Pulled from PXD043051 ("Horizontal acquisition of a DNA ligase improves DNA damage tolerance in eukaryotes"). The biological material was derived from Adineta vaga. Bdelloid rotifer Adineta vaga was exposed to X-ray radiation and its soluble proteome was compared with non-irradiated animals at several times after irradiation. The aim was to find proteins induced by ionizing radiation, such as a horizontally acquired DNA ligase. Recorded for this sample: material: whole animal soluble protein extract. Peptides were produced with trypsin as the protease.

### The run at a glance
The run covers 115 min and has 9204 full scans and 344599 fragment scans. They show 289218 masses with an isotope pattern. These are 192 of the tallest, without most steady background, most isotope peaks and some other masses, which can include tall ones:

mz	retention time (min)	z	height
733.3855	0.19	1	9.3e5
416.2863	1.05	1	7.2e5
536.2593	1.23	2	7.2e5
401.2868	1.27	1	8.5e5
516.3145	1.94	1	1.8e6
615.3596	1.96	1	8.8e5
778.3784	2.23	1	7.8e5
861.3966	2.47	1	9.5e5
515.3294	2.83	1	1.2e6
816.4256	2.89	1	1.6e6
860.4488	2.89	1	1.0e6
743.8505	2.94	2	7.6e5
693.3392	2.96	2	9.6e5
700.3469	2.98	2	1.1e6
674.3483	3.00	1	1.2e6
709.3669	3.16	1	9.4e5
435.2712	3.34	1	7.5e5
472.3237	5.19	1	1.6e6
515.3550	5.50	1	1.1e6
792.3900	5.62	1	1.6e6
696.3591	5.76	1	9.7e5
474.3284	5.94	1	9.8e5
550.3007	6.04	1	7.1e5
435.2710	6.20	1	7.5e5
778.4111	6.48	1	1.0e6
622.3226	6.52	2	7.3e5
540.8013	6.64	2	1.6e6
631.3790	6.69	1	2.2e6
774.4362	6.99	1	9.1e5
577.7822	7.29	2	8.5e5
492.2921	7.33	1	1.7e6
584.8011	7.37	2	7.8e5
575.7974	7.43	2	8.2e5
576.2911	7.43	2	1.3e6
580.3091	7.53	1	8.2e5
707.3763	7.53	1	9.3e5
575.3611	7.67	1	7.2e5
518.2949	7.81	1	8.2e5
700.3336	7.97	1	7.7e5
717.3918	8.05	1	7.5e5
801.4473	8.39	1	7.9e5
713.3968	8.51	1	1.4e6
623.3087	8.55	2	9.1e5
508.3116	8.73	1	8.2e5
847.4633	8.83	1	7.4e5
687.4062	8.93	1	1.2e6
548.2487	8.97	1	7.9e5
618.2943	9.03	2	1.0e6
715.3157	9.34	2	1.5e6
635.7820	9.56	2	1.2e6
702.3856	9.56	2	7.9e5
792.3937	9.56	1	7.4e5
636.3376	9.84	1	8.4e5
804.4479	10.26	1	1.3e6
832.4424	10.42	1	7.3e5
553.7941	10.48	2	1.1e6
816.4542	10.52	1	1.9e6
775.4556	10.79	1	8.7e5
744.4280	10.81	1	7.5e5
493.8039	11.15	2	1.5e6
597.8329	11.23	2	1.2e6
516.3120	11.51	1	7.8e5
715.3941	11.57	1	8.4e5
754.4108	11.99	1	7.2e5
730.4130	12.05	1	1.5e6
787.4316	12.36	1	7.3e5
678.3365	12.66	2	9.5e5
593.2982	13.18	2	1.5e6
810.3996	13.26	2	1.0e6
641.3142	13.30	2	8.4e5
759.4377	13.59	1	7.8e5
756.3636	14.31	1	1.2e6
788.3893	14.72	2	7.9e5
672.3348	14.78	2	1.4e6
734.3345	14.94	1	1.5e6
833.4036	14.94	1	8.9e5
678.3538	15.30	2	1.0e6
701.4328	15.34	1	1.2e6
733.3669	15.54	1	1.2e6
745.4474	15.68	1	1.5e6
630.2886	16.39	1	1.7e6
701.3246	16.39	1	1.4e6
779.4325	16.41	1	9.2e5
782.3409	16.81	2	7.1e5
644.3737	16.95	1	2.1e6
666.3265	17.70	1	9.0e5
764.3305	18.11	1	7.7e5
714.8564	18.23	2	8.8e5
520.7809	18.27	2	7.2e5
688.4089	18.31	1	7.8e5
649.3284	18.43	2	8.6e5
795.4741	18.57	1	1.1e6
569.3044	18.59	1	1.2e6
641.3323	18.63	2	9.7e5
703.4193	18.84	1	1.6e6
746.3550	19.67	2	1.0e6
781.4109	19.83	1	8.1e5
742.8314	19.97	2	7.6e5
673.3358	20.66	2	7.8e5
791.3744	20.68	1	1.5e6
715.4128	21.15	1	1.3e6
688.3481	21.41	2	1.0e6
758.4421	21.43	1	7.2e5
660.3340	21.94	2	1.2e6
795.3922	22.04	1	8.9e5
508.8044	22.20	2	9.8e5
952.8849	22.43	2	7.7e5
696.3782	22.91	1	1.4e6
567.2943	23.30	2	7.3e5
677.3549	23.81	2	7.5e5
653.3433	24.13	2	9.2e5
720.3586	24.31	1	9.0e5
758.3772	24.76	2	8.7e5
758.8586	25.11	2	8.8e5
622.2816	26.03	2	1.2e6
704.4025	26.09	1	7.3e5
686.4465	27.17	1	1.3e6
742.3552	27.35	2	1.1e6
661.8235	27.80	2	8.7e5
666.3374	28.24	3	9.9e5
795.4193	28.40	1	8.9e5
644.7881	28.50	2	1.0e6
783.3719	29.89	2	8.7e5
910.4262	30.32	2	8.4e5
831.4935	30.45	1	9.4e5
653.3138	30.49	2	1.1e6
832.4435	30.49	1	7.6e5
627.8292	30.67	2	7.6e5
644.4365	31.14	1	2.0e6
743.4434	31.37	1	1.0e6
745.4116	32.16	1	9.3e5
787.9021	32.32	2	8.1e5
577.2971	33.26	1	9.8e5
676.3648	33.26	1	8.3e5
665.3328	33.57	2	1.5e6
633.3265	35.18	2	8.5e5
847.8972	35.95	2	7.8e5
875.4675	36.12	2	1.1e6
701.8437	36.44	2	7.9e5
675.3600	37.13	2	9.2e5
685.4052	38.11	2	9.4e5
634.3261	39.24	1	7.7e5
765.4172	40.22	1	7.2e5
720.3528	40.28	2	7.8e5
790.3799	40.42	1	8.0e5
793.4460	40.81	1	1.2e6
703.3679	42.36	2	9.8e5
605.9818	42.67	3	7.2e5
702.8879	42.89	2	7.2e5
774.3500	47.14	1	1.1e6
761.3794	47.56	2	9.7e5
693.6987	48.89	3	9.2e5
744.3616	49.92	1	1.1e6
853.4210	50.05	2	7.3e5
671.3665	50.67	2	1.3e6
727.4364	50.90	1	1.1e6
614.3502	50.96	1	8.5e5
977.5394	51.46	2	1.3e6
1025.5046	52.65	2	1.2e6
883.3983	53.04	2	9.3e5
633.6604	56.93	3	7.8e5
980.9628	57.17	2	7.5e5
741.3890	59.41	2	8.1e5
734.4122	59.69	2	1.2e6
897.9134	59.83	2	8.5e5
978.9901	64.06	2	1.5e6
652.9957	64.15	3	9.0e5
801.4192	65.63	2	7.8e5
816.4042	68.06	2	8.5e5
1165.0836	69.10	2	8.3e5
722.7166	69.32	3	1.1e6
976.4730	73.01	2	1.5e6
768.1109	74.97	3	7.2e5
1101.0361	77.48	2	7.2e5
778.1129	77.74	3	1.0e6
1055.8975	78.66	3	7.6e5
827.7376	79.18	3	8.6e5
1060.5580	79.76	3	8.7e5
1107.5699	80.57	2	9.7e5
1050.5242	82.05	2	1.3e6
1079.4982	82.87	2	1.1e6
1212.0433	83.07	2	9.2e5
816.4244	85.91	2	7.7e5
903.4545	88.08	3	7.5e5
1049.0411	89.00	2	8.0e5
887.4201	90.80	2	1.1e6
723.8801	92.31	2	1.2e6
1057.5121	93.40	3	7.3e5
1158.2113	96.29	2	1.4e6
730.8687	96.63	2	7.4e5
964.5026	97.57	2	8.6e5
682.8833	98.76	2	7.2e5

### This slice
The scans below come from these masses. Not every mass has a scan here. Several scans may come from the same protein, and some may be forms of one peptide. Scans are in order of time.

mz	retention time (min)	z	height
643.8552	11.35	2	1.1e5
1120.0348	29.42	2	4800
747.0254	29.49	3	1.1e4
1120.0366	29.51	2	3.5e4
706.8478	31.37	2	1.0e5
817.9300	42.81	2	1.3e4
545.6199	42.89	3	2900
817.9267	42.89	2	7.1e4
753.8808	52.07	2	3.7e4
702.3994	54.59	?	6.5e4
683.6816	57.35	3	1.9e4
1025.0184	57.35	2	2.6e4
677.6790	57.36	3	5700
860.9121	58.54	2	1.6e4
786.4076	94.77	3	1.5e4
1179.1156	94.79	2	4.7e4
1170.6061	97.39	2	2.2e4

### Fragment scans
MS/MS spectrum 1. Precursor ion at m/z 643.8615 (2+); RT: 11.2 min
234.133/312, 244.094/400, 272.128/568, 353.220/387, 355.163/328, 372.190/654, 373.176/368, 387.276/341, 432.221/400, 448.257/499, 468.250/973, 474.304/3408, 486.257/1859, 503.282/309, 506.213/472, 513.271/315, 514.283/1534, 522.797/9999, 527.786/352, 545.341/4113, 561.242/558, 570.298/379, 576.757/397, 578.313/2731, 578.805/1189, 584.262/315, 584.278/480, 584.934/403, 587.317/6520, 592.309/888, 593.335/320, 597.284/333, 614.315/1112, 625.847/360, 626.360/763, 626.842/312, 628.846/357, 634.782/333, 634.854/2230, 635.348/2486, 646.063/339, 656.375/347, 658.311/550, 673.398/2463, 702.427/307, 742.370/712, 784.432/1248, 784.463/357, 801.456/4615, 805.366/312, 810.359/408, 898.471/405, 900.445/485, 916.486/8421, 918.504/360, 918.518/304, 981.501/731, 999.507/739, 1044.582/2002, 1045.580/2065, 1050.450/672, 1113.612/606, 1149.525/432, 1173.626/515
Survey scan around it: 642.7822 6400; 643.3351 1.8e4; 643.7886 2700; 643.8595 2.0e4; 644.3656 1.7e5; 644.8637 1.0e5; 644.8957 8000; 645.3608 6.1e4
ID: IEKDQQASVIR
Match confidence: very high
Assignments:
m/z 244.094: internal DQ
m/z 353.220: b3-H2O
m/z 372.190: internal KDQ
m/z 387.276: y3
m/z 468.250: b4-H2O
m/z 474.304: y4
m/z 486.257: b4
m/z 514.283: y9-NH3^2
m/z 522.797: y9^2
m/z 545.341: y5
m/z 578.313: y10-H2O^2
m/z 578.805: y10-NH3^2
m/z 587.317: y10^2
m/z 597.284: b5-NH3
m/z 614.315: b5
m/z 634.854: p-H2O^2
m/z 635.348: p-NH3^2
m/z 656.375: y6-NH3
m/z 673.398: y6
m/z 742.370: b6
m/z 784.432: y7-NH3
m/z 801.456: y7
m/z 898.471: y8-H2O
m/z 900.445: b8
m/z 916.486: y8
m/z 981.501: b9-H2O
m/z 999.507: b9
m/z 1044.582: y9
m/z 1045.580: y9 isotope
m/z 1173.626: y10

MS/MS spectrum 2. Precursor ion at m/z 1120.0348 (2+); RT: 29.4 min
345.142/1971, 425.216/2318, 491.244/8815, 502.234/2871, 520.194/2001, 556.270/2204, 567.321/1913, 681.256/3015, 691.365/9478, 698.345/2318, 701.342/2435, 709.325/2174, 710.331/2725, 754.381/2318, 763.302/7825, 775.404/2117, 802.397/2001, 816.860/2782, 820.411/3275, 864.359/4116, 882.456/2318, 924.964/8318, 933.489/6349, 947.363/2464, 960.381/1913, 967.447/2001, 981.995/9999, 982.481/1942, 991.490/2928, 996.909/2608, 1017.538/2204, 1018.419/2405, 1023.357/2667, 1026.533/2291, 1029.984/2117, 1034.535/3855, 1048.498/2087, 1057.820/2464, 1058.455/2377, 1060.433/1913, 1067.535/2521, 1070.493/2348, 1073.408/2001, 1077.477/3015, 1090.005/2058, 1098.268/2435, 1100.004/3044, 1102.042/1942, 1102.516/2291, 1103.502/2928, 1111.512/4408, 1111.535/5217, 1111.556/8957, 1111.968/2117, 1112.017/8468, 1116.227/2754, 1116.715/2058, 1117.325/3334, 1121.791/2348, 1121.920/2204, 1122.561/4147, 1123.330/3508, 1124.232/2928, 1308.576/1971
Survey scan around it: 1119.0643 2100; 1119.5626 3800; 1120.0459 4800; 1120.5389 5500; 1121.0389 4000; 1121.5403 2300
ID: STSDEKDTNVQTIETVNETK
Match confidence: very high
Assignments:
m/z 345.142: internal NET
m/z 491.244: y4
m/z 520.194: b5
m/z 691.365: y6
m/z 701.342: b13-H2O^2
m/z 710.331: b13^2
m/z 763.302: b7
m/z 802.397: y7-H2O
m/z 816.860: b15-NH3^2
m/z 820.411: y7
m/z 864.359: b8
m/z 924.964: y16^2
m/z 933.489: y8
m/z 960.381: b9-H2O
m/z 982.481: y17^2
m/z 1034.535: y9
m/z 1060.433: b10-NH3
m/z 1077.477: b10
m/z 1111.512: p-NH3^2

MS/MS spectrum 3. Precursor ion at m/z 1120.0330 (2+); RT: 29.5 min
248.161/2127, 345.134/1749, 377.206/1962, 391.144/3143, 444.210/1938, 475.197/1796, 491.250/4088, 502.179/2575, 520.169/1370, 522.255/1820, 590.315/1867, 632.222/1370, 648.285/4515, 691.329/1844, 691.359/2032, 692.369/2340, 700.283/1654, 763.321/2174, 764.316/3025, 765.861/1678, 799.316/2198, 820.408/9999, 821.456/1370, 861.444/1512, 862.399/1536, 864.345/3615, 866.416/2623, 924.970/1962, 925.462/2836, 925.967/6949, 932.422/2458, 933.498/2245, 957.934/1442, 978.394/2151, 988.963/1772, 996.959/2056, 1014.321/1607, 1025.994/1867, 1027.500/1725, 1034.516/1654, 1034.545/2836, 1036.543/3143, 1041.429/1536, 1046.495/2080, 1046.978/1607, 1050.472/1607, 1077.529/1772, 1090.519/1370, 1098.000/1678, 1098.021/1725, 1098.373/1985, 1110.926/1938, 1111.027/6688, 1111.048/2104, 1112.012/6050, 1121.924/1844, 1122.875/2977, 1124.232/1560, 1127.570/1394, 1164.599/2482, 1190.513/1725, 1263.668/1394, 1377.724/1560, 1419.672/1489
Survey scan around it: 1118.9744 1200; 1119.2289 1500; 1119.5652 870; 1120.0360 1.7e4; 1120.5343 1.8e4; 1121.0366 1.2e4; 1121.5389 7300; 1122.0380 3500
Same precursor as scan 2 and at about the same time. The peaks in common include that scan's b8, y4, y6, y7, y8, y9 and y16^2.
ID: STSDEKDTNVQTIETVNETK
Match confidence: very high
Assignments:
m/z 248.161: y2
m/z 377.206: y3
m/z 391.144: b4
m/z 444.210: internal ETVN
m/z 491.250: y4
m/z 502.179: b5-H2O
m/z 590.315: y5
m/z 648.285: b6
m/z 691.359: y6
m/z 763.321: b7
m/z 765.861: b14-H2O^2
m/z 820.408: y7
m/z 864.345: b8
m/z 866.416: b16-NH3^2
m/z 924.970: y16^2
m/z 933.498: y8
m/z 978.394: b9
m/z 1025.994: y18^2
m/z 1034.545: y9
m/z 1046.978: b19^2
m/z 1111.027: p-H2O^2
m/z 1419.672: b13

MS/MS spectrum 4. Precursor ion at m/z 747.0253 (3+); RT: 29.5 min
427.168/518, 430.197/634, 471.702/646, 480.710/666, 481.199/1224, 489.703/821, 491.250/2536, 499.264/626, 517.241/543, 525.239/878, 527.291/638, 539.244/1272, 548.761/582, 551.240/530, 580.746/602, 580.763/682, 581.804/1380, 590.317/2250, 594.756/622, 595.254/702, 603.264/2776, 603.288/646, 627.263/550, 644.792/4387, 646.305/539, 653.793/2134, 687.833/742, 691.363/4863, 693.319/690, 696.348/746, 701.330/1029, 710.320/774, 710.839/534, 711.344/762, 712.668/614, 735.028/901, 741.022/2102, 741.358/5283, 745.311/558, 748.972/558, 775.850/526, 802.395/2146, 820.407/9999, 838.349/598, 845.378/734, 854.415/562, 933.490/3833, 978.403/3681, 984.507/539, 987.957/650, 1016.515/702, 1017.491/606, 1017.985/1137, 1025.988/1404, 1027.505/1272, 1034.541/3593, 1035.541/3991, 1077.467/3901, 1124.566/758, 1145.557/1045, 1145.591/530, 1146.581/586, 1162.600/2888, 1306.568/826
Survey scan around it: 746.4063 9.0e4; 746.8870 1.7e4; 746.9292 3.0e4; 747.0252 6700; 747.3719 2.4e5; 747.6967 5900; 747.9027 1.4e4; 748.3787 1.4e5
The same neutral mass as scan 2, in a different charge state and at about the same time. The peaks in common include scan 2's b10, y4, y6, y7, y8 and y9.
ID: STSDEKDTNVQTIETVNETK
Match confidence: high
Assignments:
m/z 430.197: internal DTNV
m/z 481.199: b9-NH3^2
m/z 489.703: b9^2
m/z 491.250: y4
m/z 539.244: b10^2
m/z 581.804: y10^2
m/z 590.317: y5
m/z 594.756: b11-NH3^2
m/z 595.254: b11-NH3^2 isotope
m/z 603.264: b11^2
m/z 644.792: b12-H2O^2
m/z 653.793: b12^2
m/z 691.363: y6
m/z 701.330: b13-H2O^2
m/z 741.022: p-H2O^3
m/z 741.358: p-NH3^3
m/z 745.311: b7-H2O
m/z 802.395: y7-H2O
m/z 820.407: y7
m/z 933.490: y8
m/z 978.403: b9
m/z 987.957: b18-NH3^2
m/z 1016.515: y9-H2O
m/z 1025.988: y18^2
m/z 1034.541: y9
m/z 1035.541: y9 isotope
m/z 1077.467: b10
m/z 1145.557: y10-NH3
m/z 1162.600: y10
m/z 1306.568: b12

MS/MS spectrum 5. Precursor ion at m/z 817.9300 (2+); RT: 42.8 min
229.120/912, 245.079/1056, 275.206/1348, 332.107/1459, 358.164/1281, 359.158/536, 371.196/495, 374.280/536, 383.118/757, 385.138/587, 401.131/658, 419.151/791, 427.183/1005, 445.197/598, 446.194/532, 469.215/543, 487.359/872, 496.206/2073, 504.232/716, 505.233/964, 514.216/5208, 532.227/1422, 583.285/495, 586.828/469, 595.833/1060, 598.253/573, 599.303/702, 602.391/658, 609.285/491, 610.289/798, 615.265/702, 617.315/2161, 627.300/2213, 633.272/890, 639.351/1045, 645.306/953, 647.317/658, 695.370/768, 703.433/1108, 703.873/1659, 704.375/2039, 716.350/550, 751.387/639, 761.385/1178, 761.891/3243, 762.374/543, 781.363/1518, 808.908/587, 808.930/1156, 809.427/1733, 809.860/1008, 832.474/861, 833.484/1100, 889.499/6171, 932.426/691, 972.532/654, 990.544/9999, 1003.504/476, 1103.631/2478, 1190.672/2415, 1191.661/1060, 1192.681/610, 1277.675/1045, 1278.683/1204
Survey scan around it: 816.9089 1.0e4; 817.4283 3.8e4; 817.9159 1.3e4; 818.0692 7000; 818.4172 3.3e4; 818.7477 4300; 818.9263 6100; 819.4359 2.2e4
ID: IDESSITGETDLVKK
Match confidence: very high
Assignments:
m/z 229.120: b2
m/z 245.079: internal DE
m/z 275.206: y2
m/z 332.107: internal DES
m/z 358.164: b3
m/z 374.280: y3
m/z 427.183: b4-H2O
m/z 445.197: b4
m/z 487.359: y4
m/z 504.232: a5
m/z 514.216: b5-H2O
m/z 532.227: b5
m/z 586.828: y11-H2O^2
m/z 595.833: y11^2
m/z 602.391: y5
m/z 617.315: a6
m/z 627.300: b6-H2O
m/z 639.351: y12^2
m/z 645.306: b6
m/z 695.370: y13-NH3^2
m/z 703.433: y6
m/z 703.873: y13^2
m/z 704.375: y13^2 isotope
m/z 761.385: y14^2
m/z 808.930: p-H2O^2
m/z 809.427: p-NH3^2
m/z 832.474: y7
m/z 889.499: y8
m/z 932.426: b9
m/z 972.532: y9-H2O
m/z 990.544: y9
m/z 1103.631: y10
m/z 1190.672: y11
m/z 1277.675: y12
m/z 1278.683: y12 isotope

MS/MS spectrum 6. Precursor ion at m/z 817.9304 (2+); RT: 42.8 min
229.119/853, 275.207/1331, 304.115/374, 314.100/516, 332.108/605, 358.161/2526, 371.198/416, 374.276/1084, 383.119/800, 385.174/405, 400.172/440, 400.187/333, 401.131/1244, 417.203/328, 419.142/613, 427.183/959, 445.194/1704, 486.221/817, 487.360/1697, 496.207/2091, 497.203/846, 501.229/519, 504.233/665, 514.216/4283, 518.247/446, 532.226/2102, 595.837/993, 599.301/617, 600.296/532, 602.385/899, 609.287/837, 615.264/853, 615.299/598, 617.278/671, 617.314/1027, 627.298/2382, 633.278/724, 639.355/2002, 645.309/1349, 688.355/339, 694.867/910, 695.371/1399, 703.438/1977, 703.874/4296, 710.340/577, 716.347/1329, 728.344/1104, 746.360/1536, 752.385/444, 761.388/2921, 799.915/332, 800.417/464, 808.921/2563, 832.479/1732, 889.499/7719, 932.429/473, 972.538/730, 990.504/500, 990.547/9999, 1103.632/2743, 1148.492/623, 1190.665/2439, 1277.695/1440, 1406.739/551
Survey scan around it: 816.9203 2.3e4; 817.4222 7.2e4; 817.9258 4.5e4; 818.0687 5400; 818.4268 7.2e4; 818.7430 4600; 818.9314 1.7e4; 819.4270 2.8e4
Same precursor as scan 5 and at about the same time. Shared peaks include scan 5's y9, y10, y11, y11^2, y12, y12^2, y13^2 and y14^2.
ID: IDESSITGETDLVKK
Match confidence: very high
Assignments:
m/z 229.119: b2
m/z 275.207: y2
m/z 304.115: internal ESS
m/z 314.100: internal DES-H2O
m/z 332.108: internal DES
m/z 358.161: b3
m/z 374.276: y3
m/z 419.142: internal DESS
m/z 427.183: b4-H2O
m/z 445.194: b4
m/z 487.360: y4
m/z 504.233: a5
m/z 514.216: b5-H2O
m/z 532.226: b5
m/z 595.837: y11^2
m/z 602.385: y5
m/z 617.314: a6
m/z 627.298: b6-H2O
m/z 639.355: y12^2
m/z 645.309: b6
m/z 694.867: y13-H2O^2
m/z 695.371: y13-H2O^2 isotope
m/z 703.438: y6
m/z 703.874: y13^2
m/z 728.344: b7-H2O
m/z 746.360: b7
m/z 752.385: y14-H2O^2
m/z 761.388: y14^2
m/z 808.921: p-H2O^2
m/z 832.479: y7
m/z 889.499: y8
m/z 932.429: b9
m/z 972.538: y9-H2O
m/z 990.547: y9
m/z 1103.632: y10
m/z 1148.492: b11
m/z 1190.665: y11
m/z 1277.695: y12
m/z 1406.739: y13

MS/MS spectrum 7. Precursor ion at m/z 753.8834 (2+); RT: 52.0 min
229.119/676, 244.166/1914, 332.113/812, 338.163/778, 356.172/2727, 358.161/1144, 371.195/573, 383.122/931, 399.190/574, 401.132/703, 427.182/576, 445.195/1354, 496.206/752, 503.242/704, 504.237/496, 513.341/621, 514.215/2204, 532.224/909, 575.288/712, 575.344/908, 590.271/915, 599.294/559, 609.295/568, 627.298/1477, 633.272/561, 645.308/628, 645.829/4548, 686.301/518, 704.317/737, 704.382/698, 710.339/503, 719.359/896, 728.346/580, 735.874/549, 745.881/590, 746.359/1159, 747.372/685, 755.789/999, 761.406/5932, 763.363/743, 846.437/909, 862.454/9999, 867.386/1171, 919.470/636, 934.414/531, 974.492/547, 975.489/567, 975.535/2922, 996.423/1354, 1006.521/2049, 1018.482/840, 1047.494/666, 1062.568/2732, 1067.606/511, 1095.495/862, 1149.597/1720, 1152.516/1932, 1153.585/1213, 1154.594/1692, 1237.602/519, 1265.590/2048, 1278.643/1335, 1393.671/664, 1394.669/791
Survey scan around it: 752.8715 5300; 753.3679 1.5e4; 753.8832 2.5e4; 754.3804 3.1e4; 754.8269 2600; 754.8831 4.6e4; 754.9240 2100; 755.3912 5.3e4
Against scan 5, the neutral mass is about 128.09 Da lighter. Recurring here: scan 5's b2, b3, b4, b5 and b6. Shifted by that mass: that scan's y6 to 575.344 (y5 here), y7 to 704.382 (y6 here), y8 to 761.406 (y7 here), y9 to 862.454 (y8 here), y10 to 975.535 (y9 here).
ID: IDESSITGETDLVK
Match confidence: very high
Assignments:
m/z 229.119: b2
m/z 358.161: b3
m/z 427.182: b4-H2O
m/z 445.195: b4
m/z 514.215: b5-H2O
m/z 532.224: b5
m/z 575.344: y5
m/z 627.298: b6-H2O
m/z 645.308: b6
m/z 704.382: y6
m/z 728.346: b7-H2O
m/z 746.359: b7
m/z 761.406: y7
m/z 862.454: y8
m/z 975.535: y9
m/z 1062.568: y10
m/z 1149.597: y11
m/z 1278.643: y12
m/z 1393.671: y13
m/z 1394.669: y13 isotope

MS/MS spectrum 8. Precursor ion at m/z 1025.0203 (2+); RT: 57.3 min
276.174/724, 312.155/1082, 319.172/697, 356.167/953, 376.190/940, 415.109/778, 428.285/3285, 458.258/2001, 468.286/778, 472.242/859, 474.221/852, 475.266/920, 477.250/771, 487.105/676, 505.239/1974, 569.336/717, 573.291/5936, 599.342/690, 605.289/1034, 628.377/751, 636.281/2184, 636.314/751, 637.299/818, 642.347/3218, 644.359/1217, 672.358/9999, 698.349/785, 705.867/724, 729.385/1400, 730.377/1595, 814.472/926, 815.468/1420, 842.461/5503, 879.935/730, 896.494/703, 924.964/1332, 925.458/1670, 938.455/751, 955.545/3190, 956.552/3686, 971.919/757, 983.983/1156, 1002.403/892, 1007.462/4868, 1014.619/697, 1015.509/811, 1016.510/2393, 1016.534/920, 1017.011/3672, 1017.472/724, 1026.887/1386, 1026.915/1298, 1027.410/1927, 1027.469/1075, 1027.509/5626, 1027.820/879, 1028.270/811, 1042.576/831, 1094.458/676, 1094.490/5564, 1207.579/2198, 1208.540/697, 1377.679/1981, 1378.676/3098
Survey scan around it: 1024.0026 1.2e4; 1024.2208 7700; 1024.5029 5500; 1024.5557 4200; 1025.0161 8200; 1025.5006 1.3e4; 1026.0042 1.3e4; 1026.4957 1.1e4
ID: SLKEDVGLLSGTNVMEGSGR
Match confidence: very high
Assignments:
m/z 319.172: y3
m/z 376.190: y4
m/z 458.258: b4
m/z 472.242: internal KEDV
m/z 505.239: y5
m/z 573.291: b5
m/z 636.281: y6
m/z 644.359: a6
m/z 672.358: b6
m/z 729.385: b7
m/z 730.377: y15-NH3^2
m/z 814.472: a8
m/z 842.461: b8
m/z 924.964: y18^2
m/z 925.458: y18^2 isotope
m/z 955.545: b9
m/z 956.552: b9 isotope
m/z 1007.462: y10
m/z 1016.510: p-NH3^2
m/z 1017.011: p-NH3^2 isotope
m/z 1042.576: b10
m/z 1094.490: y11
m/z 1207.579: y12
m/z 1377.679: y14
m/z 1378.676: y14 isotope

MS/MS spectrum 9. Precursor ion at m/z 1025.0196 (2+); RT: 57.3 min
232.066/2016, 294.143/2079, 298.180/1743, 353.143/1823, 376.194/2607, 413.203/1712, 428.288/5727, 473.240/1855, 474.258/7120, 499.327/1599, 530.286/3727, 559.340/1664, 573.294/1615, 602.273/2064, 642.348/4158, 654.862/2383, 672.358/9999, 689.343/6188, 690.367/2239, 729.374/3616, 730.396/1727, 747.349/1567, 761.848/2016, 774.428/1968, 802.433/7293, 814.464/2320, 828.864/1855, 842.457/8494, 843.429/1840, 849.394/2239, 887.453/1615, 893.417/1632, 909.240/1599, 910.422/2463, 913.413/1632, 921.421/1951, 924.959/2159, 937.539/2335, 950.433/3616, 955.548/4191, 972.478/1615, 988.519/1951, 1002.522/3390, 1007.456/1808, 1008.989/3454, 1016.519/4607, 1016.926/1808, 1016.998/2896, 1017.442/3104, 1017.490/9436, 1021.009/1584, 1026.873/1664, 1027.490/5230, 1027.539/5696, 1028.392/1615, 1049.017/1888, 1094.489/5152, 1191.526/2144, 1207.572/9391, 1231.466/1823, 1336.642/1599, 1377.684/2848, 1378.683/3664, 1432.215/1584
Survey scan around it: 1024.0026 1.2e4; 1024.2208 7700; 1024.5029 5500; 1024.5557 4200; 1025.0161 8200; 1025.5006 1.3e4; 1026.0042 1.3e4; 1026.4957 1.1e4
The same precursor as scan 8 and at about the same time. Shared peaks include scan 8's b8, b9, y4, y10, y11, y12, y14 and y18^2.
ID: SLKEDVGLLSGTNVMEGSGR
Match confidence: very high
Assignments:
m/z 376.194: y4
m/z 573.294: b5
m/z 672.358: b6
m/z 689.343: y14^2
m/z 729.374: b7
m/z 814.464: a8
m/z 842.457: b8
m/z 849.394: y8
m/z 924.959: y18^2
m/z 937.539: b9-H2O
m/z 950.433: y9
m/z 955.548: b9
m/z 1007.456: y10
m/z 1094.489: y11
m/z 1207.572: y12
m/z 1377.684: y14
m/z 1378.683: y14 isotope

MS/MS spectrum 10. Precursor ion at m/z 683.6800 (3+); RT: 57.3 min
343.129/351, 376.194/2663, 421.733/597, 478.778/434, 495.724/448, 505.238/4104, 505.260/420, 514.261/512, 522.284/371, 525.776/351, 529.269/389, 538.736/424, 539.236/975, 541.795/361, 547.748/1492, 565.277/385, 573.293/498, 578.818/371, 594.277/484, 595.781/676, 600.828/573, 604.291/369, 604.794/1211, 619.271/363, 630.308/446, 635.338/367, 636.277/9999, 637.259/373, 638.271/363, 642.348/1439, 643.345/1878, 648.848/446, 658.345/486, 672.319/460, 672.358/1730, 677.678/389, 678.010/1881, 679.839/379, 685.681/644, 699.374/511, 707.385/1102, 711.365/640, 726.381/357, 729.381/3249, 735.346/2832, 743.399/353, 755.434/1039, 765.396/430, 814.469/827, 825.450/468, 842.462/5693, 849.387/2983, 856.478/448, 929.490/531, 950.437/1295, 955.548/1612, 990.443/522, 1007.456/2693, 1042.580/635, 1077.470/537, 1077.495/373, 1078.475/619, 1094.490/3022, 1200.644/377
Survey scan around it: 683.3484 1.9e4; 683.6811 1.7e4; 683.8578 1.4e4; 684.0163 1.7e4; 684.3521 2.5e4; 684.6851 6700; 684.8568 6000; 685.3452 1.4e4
Same neutral mass as scan 9, in a different charge state and at about the same time. Shared peaks include that scan's b7, b8, b9, y4, y8, y9, y10 and y11.
ID: SLKEDVGLLSGTNVMEGSGR
Match confidence: very high
Assignments:
m/z 376.194: y4
m/z 421.733: b8^2
m/z 495.724: y10-NH3^2
m/z 505.238: y5
m/z 539.236: y11-NH3^2
m/z 541.795: b11-NH3^2
m/z 547.748: y11^2
m/z 573.293: b5
m/z 595.781: y12-NH3^2
m/z 600.828: b12^2
m/z 604.291: y12^2
m/z 636.277: y6
m/z 648.848: b13-H2O^2
m/z 672.358: b6
m/z 677.678: p-H2O^3
m/z 678.010: p-NH3^3
m/z 707.385: b14^2
m/z 711.365: b7-H2O
m/z 729.381: b7
m/z 735.346: y7
m/z 814.469: a8
m/z 842.462: b8
m/z 849.387: y8
m/z 950.437: y9
m/z 955.548: b9
m/z 1007.456: y10
m/z 1042.580: b10
m/z 1077.470: y11-NH3
m/z 1078.475: y11-NH3 isotope
m/z 1094.490: y11
m/z 1200.644: b12

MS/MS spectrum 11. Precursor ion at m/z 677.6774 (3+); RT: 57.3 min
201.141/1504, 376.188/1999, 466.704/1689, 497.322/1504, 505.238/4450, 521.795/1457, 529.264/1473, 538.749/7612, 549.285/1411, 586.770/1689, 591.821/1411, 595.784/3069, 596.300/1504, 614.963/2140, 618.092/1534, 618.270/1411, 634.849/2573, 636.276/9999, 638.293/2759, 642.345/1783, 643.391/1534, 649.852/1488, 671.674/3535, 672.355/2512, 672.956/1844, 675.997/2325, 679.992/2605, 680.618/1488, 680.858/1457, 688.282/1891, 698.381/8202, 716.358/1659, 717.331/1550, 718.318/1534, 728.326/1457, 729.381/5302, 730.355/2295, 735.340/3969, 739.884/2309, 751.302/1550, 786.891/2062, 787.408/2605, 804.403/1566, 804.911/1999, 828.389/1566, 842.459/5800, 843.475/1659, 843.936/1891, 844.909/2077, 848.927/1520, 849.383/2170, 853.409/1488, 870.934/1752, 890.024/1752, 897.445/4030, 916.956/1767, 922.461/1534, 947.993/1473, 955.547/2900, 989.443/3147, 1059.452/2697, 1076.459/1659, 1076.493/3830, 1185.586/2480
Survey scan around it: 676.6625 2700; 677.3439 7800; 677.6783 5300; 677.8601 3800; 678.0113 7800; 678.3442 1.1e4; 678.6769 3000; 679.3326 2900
Against scan 10, the neutral mass is about 18.01 Da lighter. Shared peaks include that scan's b7, b8, b9, y4, y5, y6, y7 and y8. Moved by the same mass, divided by the ion's charge: that scan's b12^2 to 591.821, b14^2 to 698.381, y10 to 989.443, y11 to 1076.493, y11^2 to 538.749.
ID: SLKEDVGLLSGT(-h2o)NVMEGSGR
Match confidence: moderate
Other contenders: SLKEDVGLLS(-h2o)GTNVMEGSGR, very low
Assignments (first sequence):
m/z 376.188: y4
m/z 505.238: y5
m/z 521.795: b10^2
m/z 538.749: y11^2
m/z 586.770: y12-NH3^2
m/z 591.821: b12^2
m/z 618.270: y6-H2O
m/z 636.276: y6
m/z 671.674: p-H2O^3
m/z 672.355: b6
m/z 698.381: b14^2
m/z 717.331: y7-H2O
m/z 718.318: y7-NH3
m/z 729.381: b7
m/z 735.340: y7
m/z 842.459: b8
m/z 849.383: y8
m/z 955.547: b9
m/z 989.443: y10
m/z 1059.452: y11-NH3
m/z 1076.493: y11

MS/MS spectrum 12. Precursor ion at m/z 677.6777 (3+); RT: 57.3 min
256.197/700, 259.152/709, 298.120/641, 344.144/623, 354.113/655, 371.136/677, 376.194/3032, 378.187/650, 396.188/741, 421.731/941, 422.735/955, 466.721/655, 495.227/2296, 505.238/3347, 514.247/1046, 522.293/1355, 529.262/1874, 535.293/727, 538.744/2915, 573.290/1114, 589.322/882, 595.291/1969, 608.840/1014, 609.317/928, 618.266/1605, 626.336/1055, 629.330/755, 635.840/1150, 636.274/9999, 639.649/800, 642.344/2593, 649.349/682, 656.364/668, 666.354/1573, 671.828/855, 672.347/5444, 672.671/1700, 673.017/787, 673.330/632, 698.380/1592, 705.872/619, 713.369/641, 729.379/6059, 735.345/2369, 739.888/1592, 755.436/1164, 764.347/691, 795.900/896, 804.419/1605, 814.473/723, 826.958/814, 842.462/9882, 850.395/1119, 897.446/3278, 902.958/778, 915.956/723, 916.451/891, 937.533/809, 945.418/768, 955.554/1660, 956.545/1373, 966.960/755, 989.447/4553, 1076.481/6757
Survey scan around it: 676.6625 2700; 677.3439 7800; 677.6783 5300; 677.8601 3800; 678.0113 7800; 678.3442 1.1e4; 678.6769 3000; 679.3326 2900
Compared with scan 10, this peptide measures about 18.01 Da lighter. Recurring here: that scan's b7, b8, b8^2, b9, y4, y5, y6 and y7. Moved by the same mass, divided by the ion's charge: that scan's b14^2 to 698.380, y10 to 989.447, y11 to 1076.481, y11^2 to 538.744, y12^2 to 595.291.
ID: SLKEDVGLLSGT(-h2o)NVMEGSGR
Match confidence: high
Assignments:
m/z 344.144: internal EDV
m/z 376.194: y4
m/z 421.731: b8^2
m/z 466.721: y9^2
m/z 495.227: y10^2
m/z 505.238: y5
m/z 538.744: y11^2
m/z 573.290: b5
m/z 595.291: y12^2
m/z 618.266: y6-H2O
m/z 636.274: y6
m/z 671.828: y14-NH3^2
m/z 672.347: b6
m/z 698.380: b14^2
m/z 729.379: b7
m/z 735.345: y7
m/z 814.473: a8
m/z 842.462: b8
m/z 915.956: y18^2
m/z 916.451: y18^2 isotope
m/z 937.533: b9-H2O
m/z 955.554: b9
m/z 989.447: y10
m/z 1076.481: y11

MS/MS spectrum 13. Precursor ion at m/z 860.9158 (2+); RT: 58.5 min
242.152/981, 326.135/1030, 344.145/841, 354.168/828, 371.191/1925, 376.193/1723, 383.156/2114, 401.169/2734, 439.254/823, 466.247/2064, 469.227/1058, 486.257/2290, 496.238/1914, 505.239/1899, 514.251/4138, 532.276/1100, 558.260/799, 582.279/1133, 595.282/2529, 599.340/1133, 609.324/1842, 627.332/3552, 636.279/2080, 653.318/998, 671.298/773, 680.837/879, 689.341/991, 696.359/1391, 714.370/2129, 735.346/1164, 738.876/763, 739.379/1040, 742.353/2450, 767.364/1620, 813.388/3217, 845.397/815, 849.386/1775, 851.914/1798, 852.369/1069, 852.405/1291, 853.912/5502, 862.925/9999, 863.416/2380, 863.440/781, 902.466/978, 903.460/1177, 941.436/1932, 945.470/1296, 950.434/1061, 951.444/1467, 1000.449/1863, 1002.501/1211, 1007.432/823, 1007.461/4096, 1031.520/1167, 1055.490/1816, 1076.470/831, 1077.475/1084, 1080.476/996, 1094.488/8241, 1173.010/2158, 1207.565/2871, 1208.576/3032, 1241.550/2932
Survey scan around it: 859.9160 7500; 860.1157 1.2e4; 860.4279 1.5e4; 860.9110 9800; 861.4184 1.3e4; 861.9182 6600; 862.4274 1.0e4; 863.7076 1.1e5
Against scan 10, the neutral mass is about 328.20 Da lighter. Shared peaks include that scan's y4, y5, y6, y7, y8, y9, y10 and y11. Moved by the same mass: that scan's b8 to 514.251 (b5 here), b9 to 627.332 (b6 here), b10 to 714.370 (b7 here).
ID: EDVGLLSGTNVMEGSGR
Match confidence: very high
Assignments:
m/z 326.135: b3-H2O
m/z 344.145: b3
m/z 376.193: y4
m/z 383.156: b4-H2O
m/z 401.169: b4
m/z 486.257: a5
m/z 496.238: b5-H2O
m/z 505.239: y5
m/z 514.251: b5
m/z 595.282: y12-H2O^2
m/z 599.340: a6
m/z 609.324: b6-H2O
m/z 627.332: b6
m/z 636.279: y6
m/z 680.837: y14-NH3^2
m/z 689.341: y14^2
m/z 696.359: b7-H2O
m/z 714.370: b7
m/z 735.346: y7
m/z 738.876: y15^2
m/z 739.379: y15^2 isotope
m/z 849.386: y8
m/z 851.914: p-H2O^2
m/z 852.405: p-NH3^2
m/z 950.434: y9
m/z 1007.461: y10
m/z 1076.470: y11-H2O
m/z 1077.475: y11-NH3
m/z 1094.488: y11
m/z 1207.565: y12
m/z 1208.576: y12 isotope

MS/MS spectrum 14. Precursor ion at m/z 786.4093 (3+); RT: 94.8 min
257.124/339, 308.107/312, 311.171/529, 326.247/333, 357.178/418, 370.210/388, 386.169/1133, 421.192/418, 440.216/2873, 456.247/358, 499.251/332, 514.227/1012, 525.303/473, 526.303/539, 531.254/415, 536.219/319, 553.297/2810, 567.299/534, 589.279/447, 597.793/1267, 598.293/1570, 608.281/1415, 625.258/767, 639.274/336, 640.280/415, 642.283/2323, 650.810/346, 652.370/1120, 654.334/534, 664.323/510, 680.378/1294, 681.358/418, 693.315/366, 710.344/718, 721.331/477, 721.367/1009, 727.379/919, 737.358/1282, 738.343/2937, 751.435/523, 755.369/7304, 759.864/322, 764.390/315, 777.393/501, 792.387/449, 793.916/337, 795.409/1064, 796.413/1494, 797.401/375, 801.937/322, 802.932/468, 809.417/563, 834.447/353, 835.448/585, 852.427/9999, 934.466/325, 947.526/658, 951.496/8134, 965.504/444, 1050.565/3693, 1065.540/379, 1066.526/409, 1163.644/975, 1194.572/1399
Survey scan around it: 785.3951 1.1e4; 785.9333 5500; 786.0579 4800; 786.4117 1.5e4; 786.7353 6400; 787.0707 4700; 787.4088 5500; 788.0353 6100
ID: DNGVQQIPVNELVVGDLC(cam)FIK
Match confidence: very high
Assignments:
m/z 257.124: internal QQ
m/z 308.107: internal C(cam)F
m/z 311.171: internal PVN
m/z 357.178: internal NEL
m/z 370.210: internal QQI
m/z 386.169: b4
m/z 421.192: internal LC(cam)F
m/z 440.216: internal PVNE
m/z 456.247: internal VNEL
m/z 514.227: b5
m/z 536.219: internal DLC(cam)F
m/z 553.297: internal PVNEL
m/z 567.299: y4
m/z 625.258: b6-NH3
m/z 642.283: b6
m/z 652.370: internal PVNELV
m/z 680.378: y5
m/z 727.379: a7
m/z 737.358: b7-H2O
m/z 738.343: b7-NH3
m/z 755.369: b7
m/z 777.393: y6-H2O
m/z 795.409: y6
m/z 801.937: y14^2
m/z 852.427: b8
m/z 934.466: b9-NH3
m/z 951.496: b9
m/z 1050.565: y9
m/z 1065.540: b10
m/z 1163.644: y10
m/z 1194.572: b11

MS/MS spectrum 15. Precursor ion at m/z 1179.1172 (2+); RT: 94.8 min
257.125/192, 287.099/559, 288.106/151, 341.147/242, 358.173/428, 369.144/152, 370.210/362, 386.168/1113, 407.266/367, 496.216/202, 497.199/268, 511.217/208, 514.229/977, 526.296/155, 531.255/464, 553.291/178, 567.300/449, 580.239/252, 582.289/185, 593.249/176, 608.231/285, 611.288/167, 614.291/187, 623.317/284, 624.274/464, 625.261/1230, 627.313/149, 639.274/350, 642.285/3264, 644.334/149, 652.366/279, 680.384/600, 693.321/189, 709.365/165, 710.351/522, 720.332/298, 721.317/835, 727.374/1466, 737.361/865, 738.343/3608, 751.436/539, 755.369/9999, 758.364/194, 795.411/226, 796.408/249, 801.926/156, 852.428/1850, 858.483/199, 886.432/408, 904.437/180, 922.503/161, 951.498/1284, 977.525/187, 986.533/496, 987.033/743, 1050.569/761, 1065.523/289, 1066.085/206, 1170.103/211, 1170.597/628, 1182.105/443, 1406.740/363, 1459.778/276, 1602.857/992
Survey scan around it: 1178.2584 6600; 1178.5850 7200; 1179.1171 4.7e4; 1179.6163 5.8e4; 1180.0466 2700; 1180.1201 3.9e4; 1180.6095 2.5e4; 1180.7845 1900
The same neutral mass as scan 14, in a different charge state and at about the same time. Recurring here: scan 14's b8, b9, b10, y4, y5, y6, y9 and y14^2.
ID: DNGVQQIPVNELVVGDLC(cam)FIK
Match confidence: very high
Assignments:
m/z 257.125: internal QQ
m/z 287.099: b3
m/z 358.173: a4
m/z 369.144: b4-NH3
m/z 370.210: internal QQI
m/z 386.168: b4
m/z 407.266: y3
m/z 496.216: b5-H2O
m/z 497.199: b5-NH3
m/z 514.229: b5
m/z 567.300: y4
m/z 614.291: a6
m/z 624.274: b6-H2O
m/z 625.261: b6-NH3
m/z 642.285: b6
m/z 652.366: internal PVNELV
m/z 680.384: y5
m/z 727.374: a7
m/z 737.361: b7-H2O
m/z 738.343: b7-NH3
m/z 755.369: b7
m/z 795.411: y6
m/z 801.926: y14^2
m/z 852.428: b8
m/z 858.483: y15^2
m/z 922.503: y16^2
m/z 951.498: b9
m/z 977.525: y17-H2O^2
m/z 986.533: y17^2
m/z 987.033: y17^2 isotope
m/z 1050.569: y9
m/z 1065.523: b10
m/z 1170.103: p-H2O^2
m/z 1170.597: p-NH3^2
m/z 1406.740: b13
m/z 1602.857: y14

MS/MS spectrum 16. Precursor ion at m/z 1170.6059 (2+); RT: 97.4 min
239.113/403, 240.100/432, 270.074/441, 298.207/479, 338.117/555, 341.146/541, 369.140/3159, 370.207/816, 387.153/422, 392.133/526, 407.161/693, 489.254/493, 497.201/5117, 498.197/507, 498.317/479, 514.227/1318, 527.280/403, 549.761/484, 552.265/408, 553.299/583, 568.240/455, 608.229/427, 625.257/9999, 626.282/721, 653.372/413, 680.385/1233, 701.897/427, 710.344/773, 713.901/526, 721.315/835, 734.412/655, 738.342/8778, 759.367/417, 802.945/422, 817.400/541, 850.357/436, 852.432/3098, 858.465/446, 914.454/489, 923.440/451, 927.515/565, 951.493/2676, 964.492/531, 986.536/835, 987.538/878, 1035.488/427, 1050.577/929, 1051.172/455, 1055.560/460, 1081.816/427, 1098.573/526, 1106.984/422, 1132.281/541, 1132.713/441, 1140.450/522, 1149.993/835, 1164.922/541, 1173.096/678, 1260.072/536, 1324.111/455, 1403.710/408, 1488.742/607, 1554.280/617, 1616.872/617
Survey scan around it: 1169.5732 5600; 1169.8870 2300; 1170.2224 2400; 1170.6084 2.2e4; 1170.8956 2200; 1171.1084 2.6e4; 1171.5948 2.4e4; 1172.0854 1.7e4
ID: DN(-nh3)GVQQIPVNELVVGDLC(cam)FIK
Match confidence: very low
Assignments:
m/z 270.074: b3
m/z 341.146: a4
m/z 369.140: b4
m/z 370.207: internal QQI
m/z 497.201: b5
m/z 553.299: internal PVNEL
m/z 608.229: b6-NH3
m/z 625.257: b6
m/z 680.385: y5
m/z 710.344: a7
m/z 721.315: b7-NH3
m/z 738.342: b7
m/z 817.400: b8-H2O
m/z 852.432: y7
m/z 858.465: y15^2
m/z 951.493: y8
m/z 986.536: y17^2
m/z 1050.577: y9
m/z 1055.560: y19-H2O^2
m/z 1488.742: b14

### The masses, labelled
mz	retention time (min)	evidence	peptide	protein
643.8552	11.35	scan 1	IEKDQQASVIR	Calcium-transporting ATPase (B3G3X4)
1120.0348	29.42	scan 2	STSDEKDTNVQTIETVNETK	Calcium-transporting ATPase (B3G3X4)
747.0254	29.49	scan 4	STSDEKDTNVQTIETVNETK	Calcium-transporting ATPase (B3G3X4)
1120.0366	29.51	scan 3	STSDEKDTNVQTIETVNETK	Calcium-transporting ATPase (B3G3X4)
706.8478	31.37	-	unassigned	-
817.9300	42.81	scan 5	IDESSITGETDLVKK	Calcium-transporting ATPase (B3G3X4)
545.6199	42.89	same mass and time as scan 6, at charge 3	IDESSITGETDLVKK	Calcium-transporting ATPase (B3G3X4)
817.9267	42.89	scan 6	IDESSITGETDLVKK	Calcium-transporting ATPase (B3G3X4)
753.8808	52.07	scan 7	IDESSITGETDLVK	Calcium-transporting ATPase (B3G3X4)
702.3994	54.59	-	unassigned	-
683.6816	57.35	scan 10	SLKEDVGLLSGTNVMEGSGR	Calcium-transporting ATPase (B3G3X4)
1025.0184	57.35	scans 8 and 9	SLKEDVGLLSGTNVMEGSGR	Calcium-transporting ATPase (B3G3X4)
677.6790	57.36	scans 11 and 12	SLKEDVGLLSGT(-h2o)NVMEGSGR	Calcium-transporting ATPase (B3G3X4)
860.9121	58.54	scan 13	EDVGLLSGTNVMEGSGR	Calcium-transporting ATPase (B3G3X4)
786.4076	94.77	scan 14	DNGVQQIPVNELVVGDLC(cam)FIK	Calcium-transporting ATPase (B3G3X4)
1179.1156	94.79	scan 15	DNGVQQIPVNELVVGDLC(cam)FIK	Calcium-transporting ATPase (B3G3X4)
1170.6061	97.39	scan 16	DN(-nh3)GVQQIPVNELVVGDLC(cam)FIK (only a guess)	Calcium-transporting ATPase (B3G3X4), if the peptide is right

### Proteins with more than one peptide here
- Scans 1, 2, 3, 4, 5, 6, 7, 8, 9, 10, 11, 12, 13, 14 and 15: 7 peptides of Calcium-transporting ATPase (B3G3X4, Adineta vaga). These scans cover residues 177-208, 227-261 and 322-341 of its 1438 residues. Scan 16 may belong here too.